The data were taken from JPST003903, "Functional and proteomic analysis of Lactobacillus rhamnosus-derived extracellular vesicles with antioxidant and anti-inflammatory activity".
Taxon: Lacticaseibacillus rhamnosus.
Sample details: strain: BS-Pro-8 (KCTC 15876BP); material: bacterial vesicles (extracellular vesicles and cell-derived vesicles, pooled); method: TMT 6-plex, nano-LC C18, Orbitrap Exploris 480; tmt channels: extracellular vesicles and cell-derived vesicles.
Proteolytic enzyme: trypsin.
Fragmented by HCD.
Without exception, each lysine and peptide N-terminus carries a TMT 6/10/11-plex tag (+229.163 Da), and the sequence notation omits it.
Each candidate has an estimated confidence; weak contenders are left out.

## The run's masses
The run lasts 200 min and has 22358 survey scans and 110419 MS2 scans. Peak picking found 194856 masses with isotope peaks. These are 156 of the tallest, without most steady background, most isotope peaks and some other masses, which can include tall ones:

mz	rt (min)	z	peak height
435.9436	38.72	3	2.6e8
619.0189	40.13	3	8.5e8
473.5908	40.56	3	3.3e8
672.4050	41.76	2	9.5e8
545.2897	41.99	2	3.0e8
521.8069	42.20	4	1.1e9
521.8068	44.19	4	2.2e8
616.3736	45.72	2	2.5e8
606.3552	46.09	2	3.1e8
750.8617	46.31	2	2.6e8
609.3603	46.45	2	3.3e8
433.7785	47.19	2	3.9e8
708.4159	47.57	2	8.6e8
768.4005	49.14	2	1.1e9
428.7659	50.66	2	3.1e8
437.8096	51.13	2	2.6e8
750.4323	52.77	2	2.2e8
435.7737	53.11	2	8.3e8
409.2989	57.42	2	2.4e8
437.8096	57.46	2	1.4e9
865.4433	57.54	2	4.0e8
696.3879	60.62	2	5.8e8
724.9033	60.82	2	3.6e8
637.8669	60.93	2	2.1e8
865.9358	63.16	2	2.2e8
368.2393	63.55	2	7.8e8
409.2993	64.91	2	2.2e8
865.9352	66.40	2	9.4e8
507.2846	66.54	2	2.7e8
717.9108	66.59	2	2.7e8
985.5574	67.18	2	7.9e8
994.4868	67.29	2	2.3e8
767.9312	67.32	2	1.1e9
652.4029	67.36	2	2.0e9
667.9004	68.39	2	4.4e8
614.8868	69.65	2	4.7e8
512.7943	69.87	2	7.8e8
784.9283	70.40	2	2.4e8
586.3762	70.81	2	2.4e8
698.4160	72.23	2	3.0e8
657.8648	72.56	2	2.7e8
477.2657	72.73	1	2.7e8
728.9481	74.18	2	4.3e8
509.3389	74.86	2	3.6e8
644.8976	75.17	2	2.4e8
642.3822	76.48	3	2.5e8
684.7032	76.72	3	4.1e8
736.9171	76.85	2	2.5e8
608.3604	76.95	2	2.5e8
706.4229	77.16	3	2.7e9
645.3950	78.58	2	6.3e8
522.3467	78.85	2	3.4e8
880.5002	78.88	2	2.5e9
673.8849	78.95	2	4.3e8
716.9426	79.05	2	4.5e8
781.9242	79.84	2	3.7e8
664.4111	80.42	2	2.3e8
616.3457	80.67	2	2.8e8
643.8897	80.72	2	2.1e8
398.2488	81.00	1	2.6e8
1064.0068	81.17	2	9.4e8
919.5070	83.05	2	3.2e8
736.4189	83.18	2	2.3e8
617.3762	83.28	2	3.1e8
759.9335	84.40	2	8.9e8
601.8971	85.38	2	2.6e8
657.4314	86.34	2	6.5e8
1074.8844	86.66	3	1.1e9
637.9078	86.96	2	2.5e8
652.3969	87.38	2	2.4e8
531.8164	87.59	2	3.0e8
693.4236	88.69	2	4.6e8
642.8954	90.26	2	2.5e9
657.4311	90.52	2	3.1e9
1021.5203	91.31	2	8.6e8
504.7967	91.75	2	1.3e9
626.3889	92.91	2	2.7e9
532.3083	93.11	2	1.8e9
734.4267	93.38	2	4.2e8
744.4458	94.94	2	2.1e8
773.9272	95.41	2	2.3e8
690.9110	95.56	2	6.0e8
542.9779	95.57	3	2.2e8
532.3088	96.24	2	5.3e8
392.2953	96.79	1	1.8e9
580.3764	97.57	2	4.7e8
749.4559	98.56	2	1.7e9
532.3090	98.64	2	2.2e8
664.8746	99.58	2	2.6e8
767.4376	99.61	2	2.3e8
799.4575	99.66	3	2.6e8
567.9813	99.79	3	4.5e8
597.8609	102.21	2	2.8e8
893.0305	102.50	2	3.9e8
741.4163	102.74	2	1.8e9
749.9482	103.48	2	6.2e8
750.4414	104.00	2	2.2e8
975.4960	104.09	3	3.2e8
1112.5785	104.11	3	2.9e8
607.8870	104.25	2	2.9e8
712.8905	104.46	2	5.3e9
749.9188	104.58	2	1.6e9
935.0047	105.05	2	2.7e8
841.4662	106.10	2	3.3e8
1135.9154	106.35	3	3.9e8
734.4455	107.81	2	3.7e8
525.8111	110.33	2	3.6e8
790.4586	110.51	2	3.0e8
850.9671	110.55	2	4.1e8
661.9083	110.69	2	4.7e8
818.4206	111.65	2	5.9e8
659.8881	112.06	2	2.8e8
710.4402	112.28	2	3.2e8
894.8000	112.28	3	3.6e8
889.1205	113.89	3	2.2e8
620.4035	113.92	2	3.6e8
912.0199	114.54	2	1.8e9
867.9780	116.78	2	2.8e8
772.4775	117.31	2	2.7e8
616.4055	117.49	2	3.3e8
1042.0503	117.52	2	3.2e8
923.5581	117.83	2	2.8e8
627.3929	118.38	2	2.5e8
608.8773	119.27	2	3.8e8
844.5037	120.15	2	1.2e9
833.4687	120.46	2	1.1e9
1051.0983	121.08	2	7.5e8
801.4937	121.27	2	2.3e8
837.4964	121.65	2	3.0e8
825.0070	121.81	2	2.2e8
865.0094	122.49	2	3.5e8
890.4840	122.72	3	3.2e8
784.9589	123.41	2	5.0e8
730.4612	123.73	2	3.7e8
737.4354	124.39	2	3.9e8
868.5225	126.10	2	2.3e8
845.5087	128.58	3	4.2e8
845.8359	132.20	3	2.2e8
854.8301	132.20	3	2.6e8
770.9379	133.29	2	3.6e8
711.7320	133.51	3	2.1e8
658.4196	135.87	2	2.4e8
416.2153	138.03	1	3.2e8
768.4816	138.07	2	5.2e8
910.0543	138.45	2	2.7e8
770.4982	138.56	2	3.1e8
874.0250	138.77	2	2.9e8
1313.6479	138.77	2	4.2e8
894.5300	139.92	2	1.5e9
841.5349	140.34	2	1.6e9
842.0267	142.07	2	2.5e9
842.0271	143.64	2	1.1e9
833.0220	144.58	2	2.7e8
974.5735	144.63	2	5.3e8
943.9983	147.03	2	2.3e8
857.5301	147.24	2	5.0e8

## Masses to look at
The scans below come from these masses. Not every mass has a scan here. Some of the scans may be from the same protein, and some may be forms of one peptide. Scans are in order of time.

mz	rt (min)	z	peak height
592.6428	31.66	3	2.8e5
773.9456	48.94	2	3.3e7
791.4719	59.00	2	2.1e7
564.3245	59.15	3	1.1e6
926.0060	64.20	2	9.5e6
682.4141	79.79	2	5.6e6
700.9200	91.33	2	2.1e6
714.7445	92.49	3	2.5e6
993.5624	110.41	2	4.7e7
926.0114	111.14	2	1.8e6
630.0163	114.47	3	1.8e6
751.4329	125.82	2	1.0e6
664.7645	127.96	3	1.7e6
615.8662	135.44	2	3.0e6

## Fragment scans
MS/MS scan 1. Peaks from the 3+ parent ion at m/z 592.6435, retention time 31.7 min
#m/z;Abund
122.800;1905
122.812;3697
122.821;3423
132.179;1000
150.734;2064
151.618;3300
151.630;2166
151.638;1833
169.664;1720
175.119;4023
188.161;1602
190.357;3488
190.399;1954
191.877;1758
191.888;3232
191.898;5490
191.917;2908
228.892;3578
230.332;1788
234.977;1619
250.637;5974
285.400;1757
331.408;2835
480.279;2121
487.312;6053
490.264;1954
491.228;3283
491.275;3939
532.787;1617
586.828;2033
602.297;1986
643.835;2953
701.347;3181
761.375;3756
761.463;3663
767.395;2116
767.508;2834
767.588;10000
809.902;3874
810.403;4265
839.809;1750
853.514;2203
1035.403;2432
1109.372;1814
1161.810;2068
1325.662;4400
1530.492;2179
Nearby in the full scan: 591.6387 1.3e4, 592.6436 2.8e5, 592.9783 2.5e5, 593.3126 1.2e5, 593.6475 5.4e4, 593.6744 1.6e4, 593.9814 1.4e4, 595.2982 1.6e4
Proposed peptides:
- DEQKPDDDTVR [0.55]
- another sequence or form [0.45]
From: PTS system sucrose-specific EIIBCA component (BWR10_02710, A0AAC9Q463), if the peptide is right
Fragment matches: 175.119: y1; 480.279: b4^2+; 490.264: y4; 602.297: b3; 643.835: b7^2+; 701.347: b8^2+

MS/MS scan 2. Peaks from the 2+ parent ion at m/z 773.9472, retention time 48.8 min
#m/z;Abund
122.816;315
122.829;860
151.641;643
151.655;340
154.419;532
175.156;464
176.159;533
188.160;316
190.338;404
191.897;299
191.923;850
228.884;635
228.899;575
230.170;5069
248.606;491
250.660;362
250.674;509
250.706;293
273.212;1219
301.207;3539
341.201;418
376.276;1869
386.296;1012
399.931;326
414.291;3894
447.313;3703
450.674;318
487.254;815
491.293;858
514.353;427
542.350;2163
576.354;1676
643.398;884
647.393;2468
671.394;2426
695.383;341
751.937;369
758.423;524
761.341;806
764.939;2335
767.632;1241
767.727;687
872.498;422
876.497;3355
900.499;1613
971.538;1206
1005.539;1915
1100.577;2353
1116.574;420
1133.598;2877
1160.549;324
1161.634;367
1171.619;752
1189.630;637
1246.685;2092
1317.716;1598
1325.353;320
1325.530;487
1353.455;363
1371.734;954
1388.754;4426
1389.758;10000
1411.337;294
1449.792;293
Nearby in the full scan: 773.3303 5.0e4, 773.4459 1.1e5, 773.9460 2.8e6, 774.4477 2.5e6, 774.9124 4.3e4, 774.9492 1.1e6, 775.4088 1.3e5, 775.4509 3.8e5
Proposed peptides:
- AIQETQAEAK [0.99]
From: PTS system sucrose-specific EIIBCA component (BWR10_02710, A0AAC9Q463)
Fragment matches: 230.170: intact tag; 273.212: a1; 301.207: b1; 376.276: y1; 386.296: a2; 414.291: b2; 447.313: y2; 514.353: a3; 542.350: b3; 576.354: y3; 643.398: a4; 647.393: y4; 671.394: b4; 758.423: y5-NH3; 764.939: parent-H2O^2+; 872.498: a6; 876.497: y6; 900.499: b6; 971.538: b7; 1005.539: y7; 1100.577: b8; 1116.574: y8-NH3; 1133.598: y8; 1171.619: b9; 1246.685: y9

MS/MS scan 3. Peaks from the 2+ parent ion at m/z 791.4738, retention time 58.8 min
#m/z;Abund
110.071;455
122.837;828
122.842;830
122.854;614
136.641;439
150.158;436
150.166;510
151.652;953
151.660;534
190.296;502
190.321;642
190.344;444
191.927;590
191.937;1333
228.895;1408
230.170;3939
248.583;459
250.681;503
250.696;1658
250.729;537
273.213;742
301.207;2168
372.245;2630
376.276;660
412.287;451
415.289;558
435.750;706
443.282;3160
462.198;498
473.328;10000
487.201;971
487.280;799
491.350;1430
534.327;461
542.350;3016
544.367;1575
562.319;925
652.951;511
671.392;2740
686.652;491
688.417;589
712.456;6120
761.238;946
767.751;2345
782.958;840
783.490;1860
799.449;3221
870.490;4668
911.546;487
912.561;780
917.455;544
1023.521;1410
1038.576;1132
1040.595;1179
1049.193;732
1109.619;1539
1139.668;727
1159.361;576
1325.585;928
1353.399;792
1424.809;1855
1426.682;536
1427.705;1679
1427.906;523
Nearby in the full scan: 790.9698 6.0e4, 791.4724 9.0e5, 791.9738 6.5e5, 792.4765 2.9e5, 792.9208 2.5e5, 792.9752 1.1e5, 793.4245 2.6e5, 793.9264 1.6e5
Proposed peptides:
- AAAVEQAPAAPK [0.99]
From: PTS system sucrose-specific EIIBCA component (BWR10_02710, A0AAC9Q463)
Fragment matches: 230.170: intact tag; 273.213: a1; 301.207: b1; 372.245: b2; 376.276: y1; 415.289: a3; 443.282: b3; 473.328: y2; 542.350: b4; 544.367: y3; 671.392: b5; 712.456: y5; 782.958: parent-NH3^2+; 783.490: y6; 799.449: b6; 870.490: b7; 911.546: y7; 1038.576: b9; 1040.595: y8; 1109.619: b10; 1139.668: y9

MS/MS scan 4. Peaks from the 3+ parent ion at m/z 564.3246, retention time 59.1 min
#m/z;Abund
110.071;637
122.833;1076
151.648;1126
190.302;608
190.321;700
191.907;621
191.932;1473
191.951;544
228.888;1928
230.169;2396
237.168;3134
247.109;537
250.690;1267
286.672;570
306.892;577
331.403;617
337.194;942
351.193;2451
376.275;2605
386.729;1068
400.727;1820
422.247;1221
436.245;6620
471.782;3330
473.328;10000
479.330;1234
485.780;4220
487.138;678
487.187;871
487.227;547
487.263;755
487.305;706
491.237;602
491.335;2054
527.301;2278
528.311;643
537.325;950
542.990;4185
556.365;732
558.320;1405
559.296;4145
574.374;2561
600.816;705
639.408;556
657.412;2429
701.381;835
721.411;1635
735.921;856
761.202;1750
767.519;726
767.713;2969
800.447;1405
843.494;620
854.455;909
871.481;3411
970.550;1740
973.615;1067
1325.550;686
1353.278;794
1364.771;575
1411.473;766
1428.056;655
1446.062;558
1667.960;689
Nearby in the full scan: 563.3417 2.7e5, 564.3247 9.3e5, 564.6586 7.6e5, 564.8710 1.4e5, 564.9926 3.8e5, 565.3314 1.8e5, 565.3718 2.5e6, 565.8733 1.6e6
Proposed peptides:
- RGEEVAVM(ox)TPK [0.99]
From: PTS system sucrose-specific EIIBCA component (BWR10_02710, A0AAC9Q463)
Fragment matches: 230.169: intact tag; 237.168: y2^2+; 247.109: int. VM(ox); 286.672: b3^2+; 351.193: b4^2+; 376.275: y1; 400.727: b5^2+; 436.245: b6^2+; 473.328: y2; 485.780: b7^2+; 542.990: parent-CH4SO^3+; 556.365: y3-H2O; 558.320: parent-H2O^3+; 559.296: b8^2+; 574.374: y3; 600.816: b9-H2O^2+; 657.412: y4-CH4SO; 701.381: b4; 721.411: y4; 800.447: b5; 843.494: a6; 854.455: b6-NH3; 871.481: b6; 970.550: b7

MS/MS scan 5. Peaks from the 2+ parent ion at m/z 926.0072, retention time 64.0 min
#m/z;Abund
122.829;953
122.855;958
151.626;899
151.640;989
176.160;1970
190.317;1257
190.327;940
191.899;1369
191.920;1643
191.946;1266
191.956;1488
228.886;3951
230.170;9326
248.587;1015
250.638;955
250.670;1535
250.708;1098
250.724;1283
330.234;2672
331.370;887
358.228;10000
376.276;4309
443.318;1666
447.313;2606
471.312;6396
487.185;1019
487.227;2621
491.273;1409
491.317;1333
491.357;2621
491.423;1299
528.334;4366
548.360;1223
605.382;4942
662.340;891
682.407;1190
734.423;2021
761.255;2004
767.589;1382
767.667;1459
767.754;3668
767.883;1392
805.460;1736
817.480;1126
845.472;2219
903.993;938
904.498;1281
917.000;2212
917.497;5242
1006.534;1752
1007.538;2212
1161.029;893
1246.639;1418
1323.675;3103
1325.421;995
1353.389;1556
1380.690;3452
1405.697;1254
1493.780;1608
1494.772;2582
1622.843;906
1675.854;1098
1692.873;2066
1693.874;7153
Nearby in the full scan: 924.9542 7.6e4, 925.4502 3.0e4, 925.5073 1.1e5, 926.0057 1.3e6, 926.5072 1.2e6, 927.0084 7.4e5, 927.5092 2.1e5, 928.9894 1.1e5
Proposed peptides:
- QLGPGYSNAEGTAK [0.99]
From: PTS system sucrose-specific EIIBCA component (BWR10_02710, A0AAC9Q463)
Fragment matches: 230.170: intact tag; 330.234: a1; 358.228: b1; 376.276: y1; 443.318: a2; 447.313: y2; 471.312: b2; 528.334: b3; 548.360: y3; 605.382: y4; 662.340: y11^2+; 682.407: b5; 734.423: y5; 805.460: y6; 817.480: a6; 845.472: b6; 917.000: parent-H2O^2+; 917.497: parent-NH3^2+; 1006.534: y8; 1007.538: y8 iso1; 1323.675: y11; 1380.690: y12; 1493.780: y13; 1494.772: y13 iso1

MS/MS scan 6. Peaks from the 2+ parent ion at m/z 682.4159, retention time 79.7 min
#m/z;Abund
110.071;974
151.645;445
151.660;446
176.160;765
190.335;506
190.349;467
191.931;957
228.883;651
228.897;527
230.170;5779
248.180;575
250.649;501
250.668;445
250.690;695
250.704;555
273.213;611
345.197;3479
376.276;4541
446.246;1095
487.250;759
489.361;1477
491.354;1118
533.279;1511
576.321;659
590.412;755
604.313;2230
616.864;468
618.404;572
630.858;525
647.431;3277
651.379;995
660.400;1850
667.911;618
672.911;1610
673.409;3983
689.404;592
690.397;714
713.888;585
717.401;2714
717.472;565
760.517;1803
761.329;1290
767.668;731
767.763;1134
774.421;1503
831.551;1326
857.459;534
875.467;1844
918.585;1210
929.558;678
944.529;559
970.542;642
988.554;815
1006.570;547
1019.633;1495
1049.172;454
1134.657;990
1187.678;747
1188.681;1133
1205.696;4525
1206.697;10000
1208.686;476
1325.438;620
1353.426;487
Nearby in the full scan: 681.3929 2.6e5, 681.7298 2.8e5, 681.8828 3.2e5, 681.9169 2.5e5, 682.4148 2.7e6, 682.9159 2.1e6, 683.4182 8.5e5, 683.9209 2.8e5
Proposed peptides:
- DTSALGTIK [0.99]
From: PTS system sucrose-specific EIIBCA component (BWR10_02710, A0AAC9Q463)
Fragment matches: 230.170: intact tag; 345.197: b1; 376.276: y1; 446.246: b2; 489.361: y2; 533.279: b3; 576.321: a4; 590.412: y3; 604.313: b4; 647.431: y4; 673.409: parent-H2O^2+; 689.404: a5; 717.401: b5; 760.517: y5; 774.421: b6; 831.551: y6; 857.459: b7-H2O; 875.467: b7; 918.585: y7; 970.542: b8-H2O; 988.554: b8; 1019.633: y8

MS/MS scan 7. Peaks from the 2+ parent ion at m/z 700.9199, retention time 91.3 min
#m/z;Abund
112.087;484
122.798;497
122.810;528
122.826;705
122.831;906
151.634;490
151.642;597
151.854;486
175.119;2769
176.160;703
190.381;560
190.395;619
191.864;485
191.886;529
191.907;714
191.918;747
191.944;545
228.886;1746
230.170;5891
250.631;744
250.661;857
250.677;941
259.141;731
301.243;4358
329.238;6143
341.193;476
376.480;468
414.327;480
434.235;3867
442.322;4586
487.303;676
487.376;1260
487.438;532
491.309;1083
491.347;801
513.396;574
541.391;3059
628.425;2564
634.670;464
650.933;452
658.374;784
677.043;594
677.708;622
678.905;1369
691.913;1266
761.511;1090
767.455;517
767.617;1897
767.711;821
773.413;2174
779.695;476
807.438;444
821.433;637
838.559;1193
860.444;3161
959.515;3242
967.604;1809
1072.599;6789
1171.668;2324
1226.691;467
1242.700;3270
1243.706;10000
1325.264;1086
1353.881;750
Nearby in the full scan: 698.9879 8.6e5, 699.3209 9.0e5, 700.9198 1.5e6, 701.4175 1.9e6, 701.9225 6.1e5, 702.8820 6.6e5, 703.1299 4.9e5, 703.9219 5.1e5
Proposed peptides:
- VIVSPIEGTTR [0.99]
From: GTPase Der (der, A0A0E3CQD0)
Fragment matches: 112.087: imm. R-NH3; 175.119: y1; 230.170: intact tag; 259.141: y2-NH3; 301.243: a1; 329.238: b1; 414.327: a2; 434.235: y4; 442.322: b2; 513.396: a3; 541.391: b3; 628.425: b4; 691.913: parent-H2O^2+; 773.413: y7; 838.559: b6; 860.444: y8; 959.515: y9; 967.604: b7; 1072.599: y10

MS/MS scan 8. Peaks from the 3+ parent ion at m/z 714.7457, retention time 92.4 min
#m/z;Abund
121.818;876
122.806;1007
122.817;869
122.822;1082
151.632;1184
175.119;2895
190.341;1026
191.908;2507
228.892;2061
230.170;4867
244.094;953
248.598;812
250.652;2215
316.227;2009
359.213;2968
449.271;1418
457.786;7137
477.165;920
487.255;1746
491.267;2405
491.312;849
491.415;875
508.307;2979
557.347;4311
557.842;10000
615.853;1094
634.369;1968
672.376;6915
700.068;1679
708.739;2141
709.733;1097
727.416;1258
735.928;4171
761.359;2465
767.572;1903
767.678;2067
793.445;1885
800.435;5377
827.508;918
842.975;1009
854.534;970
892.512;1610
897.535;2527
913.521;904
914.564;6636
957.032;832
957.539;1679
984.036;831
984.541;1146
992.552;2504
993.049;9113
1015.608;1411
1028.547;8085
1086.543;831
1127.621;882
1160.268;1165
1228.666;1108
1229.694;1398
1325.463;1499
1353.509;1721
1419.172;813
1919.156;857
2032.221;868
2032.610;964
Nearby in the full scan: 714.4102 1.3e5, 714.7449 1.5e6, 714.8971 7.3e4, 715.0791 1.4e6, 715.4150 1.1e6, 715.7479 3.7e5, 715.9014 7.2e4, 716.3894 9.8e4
Proposed peptides:
- EVVDQLDVTPGEVKR [0.99]
From: PTS system sucrose-specific EIIBCA component (BWR10_02710, A0AAC9Q463)
Fragment matches: 175.119: y1; 230.170: intact tag; 244.094: int. DQ; 316.227: y3^2+; 359.213: b1; 449.271: y6-NH3^2+; 457.786: y6^2+; 508.307: y7^2+; 557.347: b3; 557.842: y8^2+; 672.376: b4; 708.739: parent-H2O^3+; 727.416: y11-NH3^2+; 735.928: y11^2+; 793.445: y12^2+; 800.435: b5; 842.975: y13^2+; 892.512: y14^2+; 897.535: y6-NH3; 913.521: b6; 914.564: y6; 1015.608: y7; 1028.547: b7; 1127.621: b8; 1228.666: b9; 1229.694: y9

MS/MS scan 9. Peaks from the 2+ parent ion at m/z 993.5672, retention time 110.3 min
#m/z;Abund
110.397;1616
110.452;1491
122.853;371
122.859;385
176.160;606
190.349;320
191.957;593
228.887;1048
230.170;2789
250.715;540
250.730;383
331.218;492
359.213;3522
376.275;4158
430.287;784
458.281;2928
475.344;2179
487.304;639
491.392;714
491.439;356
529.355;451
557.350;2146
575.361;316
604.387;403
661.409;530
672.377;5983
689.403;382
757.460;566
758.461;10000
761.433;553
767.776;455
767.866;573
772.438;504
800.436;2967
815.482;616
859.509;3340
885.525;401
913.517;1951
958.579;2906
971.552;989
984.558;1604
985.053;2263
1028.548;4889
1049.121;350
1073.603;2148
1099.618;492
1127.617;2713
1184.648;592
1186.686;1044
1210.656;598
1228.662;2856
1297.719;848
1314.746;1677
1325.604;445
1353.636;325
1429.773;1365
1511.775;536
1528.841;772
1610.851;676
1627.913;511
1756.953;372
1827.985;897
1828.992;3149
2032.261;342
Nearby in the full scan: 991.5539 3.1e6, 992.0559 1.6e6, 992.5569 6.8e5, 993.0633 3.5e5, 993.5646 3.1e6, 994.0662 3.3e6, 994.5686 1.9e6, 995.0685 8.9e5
Relative to scan 8, the neutral mass is about 156.10 Da lighter. Recurring here: that scan's b1, b3, b4, b5, b6, b7, b8 and b9. Moved by the same mass: scan 8's y6 to 758.461 (y5 here), y7 to 859.509 (y6 here), y9 to 1073.603 (y8 here).
Proposed peptides:
- EVVDQLDVTPGEVK [0.99]
From: PTS system sucrose-specific EIIBCA component (BWR10_02710, A0AAC9Q463)
Fragment matches: 230.170: intact tag; 331.218: a1; 359.213: b1; 376.275: y1; 430.287: a2; 458.281: b2; 475.344: y2; 529.355: a3; 557.350: b3; 604.387: y3; 661.409: y4; 672.377: b4; 758.461: y5; 772.438: a5; 800.436: b5; 859.509: y6; 885.525: a6; 913.517: b6; 958.579: y7; 984.558: parent-H2O^2+; 985.053: parent-NH3^2+; 1028.548: b7; 1073.603: y8; 1099.618: a8; 1127.617: b8; 1186.686: y9; 1210.656: b9-H2O; 1228.662: b9; 1297.719: y10-NH3; 1314.746: y10; 1429.773: y11; 1511.775: b12; 1528.841: y12; 1610.851: b13; 1627.913: y13

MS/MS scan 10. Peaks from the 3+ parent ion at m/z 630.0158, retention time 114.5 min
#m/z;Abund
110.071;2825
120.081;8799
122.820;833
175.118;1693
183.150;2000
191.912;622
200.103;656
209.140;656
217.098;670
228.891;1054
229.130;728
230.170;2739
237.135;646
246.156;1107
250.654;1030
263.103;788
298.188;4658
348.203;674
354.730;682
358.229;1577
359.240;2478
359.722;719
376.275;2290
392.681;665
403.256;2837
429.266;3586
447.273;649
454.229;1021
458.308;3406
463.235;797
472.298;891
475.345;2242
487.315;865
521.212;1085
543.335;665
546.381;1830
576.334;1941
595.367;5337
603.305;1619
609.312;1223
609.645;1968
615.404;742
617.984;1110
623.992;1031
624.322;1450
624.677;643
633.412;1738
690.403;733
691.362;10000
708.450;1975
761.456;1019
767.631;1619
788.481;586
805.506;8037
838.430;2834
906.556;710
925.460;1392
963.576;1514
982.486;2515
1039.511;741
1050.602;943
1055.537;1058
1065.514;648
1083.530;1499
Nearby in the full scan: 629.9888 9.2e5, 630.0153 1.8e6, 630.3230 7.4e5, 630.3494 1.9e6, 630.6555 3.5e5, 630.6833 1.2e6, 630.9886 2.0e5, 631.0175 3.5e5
Proposed peptides:
- QAFDFSGTPIHVIAR [0.99]
From: GTPase Der (der, A0A0E3CQD0)
Fragment matches: 110.071: imm. H; 120.081: imm. F; 175.118: y1; 209.140: int. HV-CO; 229.130: y2-NH3; 230.170: intact tag; 237.135: int. HV; 246.156: y2; 263.103: int. FD; 298.188: y5^2+; 348.203: int. PIH; 354.730: y6^2+; 358.229: b1; 359.240: y3; 403.256: y7^2+; 429.266: b2; 447.273: int. PIHV; 458.308: y4; 576.334: b3; 595.367: y5; 691.362: b4; 708.450: y6; 788.481: y7-NH3; 805.506: y7; 838.430: b5; 906.556: y8; 925.460: b6; 963.576: y9; 982.486: b7; 1050.602: y10; 1055.537: a8; 1065.514: b8-H2O; 1083.530: b8

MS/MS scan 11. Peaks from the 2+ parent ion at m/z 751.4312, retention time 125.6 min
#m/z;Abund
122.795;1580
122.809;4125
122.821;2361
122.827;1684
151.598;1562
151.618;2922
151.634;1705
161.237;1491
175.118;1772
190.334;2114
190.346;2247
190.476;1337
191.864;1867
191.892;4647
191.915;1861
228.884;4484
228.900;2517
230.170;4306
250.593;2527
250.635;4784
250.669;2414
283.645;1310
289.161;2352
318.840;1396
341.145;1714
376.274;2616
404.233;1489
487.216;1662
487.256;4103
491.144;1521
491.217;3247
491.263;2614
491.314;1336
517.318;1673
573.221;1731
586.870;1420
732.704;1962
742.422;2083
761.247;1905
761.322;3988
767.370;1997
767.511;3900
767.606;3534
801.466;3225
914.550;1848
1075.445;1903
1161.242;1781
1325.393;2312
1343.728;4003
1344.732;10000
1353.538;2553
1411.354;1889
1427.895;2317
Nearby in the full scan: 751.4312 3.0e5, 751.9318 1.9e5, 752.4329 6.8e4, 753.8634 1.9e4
Proposed peptides:
- SSLVNAILGENR [0.90]
From: GTPase Der (der, A0A0E3CQD0)
Fragment matches: 175.118: y1; 230.170: intact tag; 289.161: y2; 404.233: b2; 517.318: b3; 742.422: parent-H2O^2+; 801.466: b6; 914.550: b7

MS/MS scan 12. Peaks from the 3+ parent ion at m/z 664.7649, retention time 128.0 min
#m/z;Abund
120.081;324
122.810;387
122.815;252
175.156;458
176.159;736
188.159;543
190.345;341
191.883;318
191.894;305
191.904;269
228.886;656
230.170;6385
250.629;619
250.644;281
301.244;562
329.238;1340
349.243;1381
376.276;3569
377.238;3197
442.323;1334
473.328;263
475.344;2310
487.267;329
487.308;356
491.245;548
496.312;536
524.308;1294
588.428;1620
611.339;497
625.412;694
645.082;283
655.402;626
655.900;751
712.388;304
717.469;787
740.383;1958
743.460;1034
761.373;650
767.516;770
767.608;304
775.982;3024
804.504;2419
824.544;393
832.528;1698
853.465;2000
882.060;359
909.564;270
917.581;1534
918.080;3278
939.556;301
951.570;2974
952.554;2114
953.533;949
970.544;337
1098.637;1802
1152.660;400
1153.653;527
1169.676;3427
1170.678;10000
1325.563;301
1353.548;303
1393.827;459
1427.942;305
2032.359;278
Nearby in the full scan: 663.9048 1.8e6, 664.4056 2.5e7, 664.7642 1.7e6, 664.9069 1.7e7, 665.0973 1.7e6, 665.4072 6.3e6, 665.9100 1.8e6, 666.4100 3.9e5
Proposed peptides:
- VLPTLAIVGRPNVGK [0.85]
- VLPTLAIVGRPNGVK [0.05]
Two adjacent residues could be the other way round.
From: GTPase Der (der, A0A0E3CQD0)
Fragment matches for the first candidate: 230.170: intact tag; 301.244: a1; 329.238: b1; 376.276: y1; 442.323: b2; 625.412: b10^2+; 743.460: y5; 775.982: y13^2+; 824.544: b6; 832.528: y14^2+; 939.556: y7-NH3
Probably co-isolated: FFSEIVK (2+), giving 475.344: y2; 524.308: b2; 588.428: y3; 611.339: b3; 717.469: y4; 740.383: b4; 804.504: y5; 853.465: b5; 951.570: y6

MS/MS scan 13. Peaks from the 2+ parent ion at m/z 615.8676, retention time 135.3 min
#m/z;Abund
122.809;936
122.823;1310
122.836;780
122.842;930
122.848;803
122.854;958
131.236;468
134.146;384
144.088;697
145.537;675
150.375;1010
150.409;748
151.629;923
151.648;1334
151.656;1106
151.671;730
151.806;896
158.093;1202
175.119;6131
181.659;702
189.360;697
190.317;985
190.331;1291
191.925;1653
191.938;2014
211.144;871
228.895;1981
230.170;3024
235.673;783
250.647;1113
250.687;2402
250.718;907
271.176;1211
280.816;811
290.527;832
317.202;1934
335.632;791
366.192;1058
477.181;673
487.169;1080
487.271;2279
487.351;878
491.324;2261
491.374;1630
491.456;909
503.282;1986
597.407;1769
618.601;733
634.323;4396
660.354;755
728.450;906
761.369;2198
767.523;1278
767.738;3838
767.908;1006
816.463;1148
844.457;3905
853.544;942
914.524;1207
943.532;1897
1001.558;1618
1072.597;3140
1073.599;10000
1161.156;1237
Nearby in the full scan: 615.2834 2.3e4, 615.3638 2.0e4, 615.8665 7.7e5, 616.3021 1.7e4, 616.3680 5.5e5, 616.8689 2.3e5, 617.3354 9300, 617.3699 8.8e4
Proposed peptides:
- SWMPLVLR [0.99]
From: PTS system sucrose-specific EIIBCA component (BWR10_02710, A0AAC9Q463)
Fragment matches: 158.093: y1-NH3; 175.119: y1; 230.170: intact tag; 271.176: y2-NH3; 317.202: b1; 503.282: b2; 597.407: y5; 634.323: b3; 728.450: y6; 816.463: a5; 844.457: b5; 914.524: y7; 943.532: b6

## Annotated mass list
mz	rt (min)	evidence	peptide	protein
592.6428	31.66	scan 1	DEQKPDDDTVR (uncertain)	PTS system sucrose-specific EIIBCA component (A0AAC9Q463), if the peptide is right
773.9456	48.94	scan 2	AIQETQAEAK	PTS system sucrose-specific EIIBCA component (A0AAC9Q463)
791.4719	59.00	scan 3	AAAVEQAPAAPK	PTS system sucrose-specific EIIBCA component (A0AAC9Q463)
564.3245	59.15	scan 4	RGEEVAVM(ox)TPK	PTS system sucrose-specific EIIBCA component (A0AAC9Q463)
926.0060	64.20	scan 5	QLGPGYSNAEGTAK	PTS system sucrose-specific EIIBCA component (A0AAC9Q463)
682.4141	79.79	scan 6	DTSALGTIK	PTS system sucrose-specific EIIBCA component (A0AAC9Q463)
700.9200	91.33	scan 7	VIVSPIEGTTR	der
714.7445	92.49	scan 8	EVVDQLDVTPGEVKR	PTS system sucrose-specific EIIBCA component (A0AAC9Q463)
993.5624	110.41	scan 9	EVVDQLDVTPGEVK	PTS system sucrose-specific EIIBCA component (A0AAC9Q463)
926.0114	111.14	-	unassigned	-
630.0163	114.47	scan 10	QAFDFSGTPIHVIAR	der
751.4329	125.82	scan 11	SSLVNAILGENR	der
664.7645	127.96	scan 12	VLPTLAIVGRPNVGK	der
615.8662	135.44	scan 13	SWMPLVLR	PTS system sucrose-specific EIIBCA component (A0AAC9Q463)

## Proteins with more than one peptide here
- Scans 2, 3, 4, 5, 6, 8, 9 and 13: 8 peptides of PTS system sucrose-specific EIIBCA component (BWR10_02710, A0AAC9Q463). These scans cover residues 130-166, 247-279 and 426-433 of its 666 residues. Scan 1 may belong here too.
- Scans 7, 10, 11 and 12: 4 peptides of GTPase Der (der, A0A0E3CQD0). These scans cover residues 2-16, 188-210 and 418-432 of its 435 residues.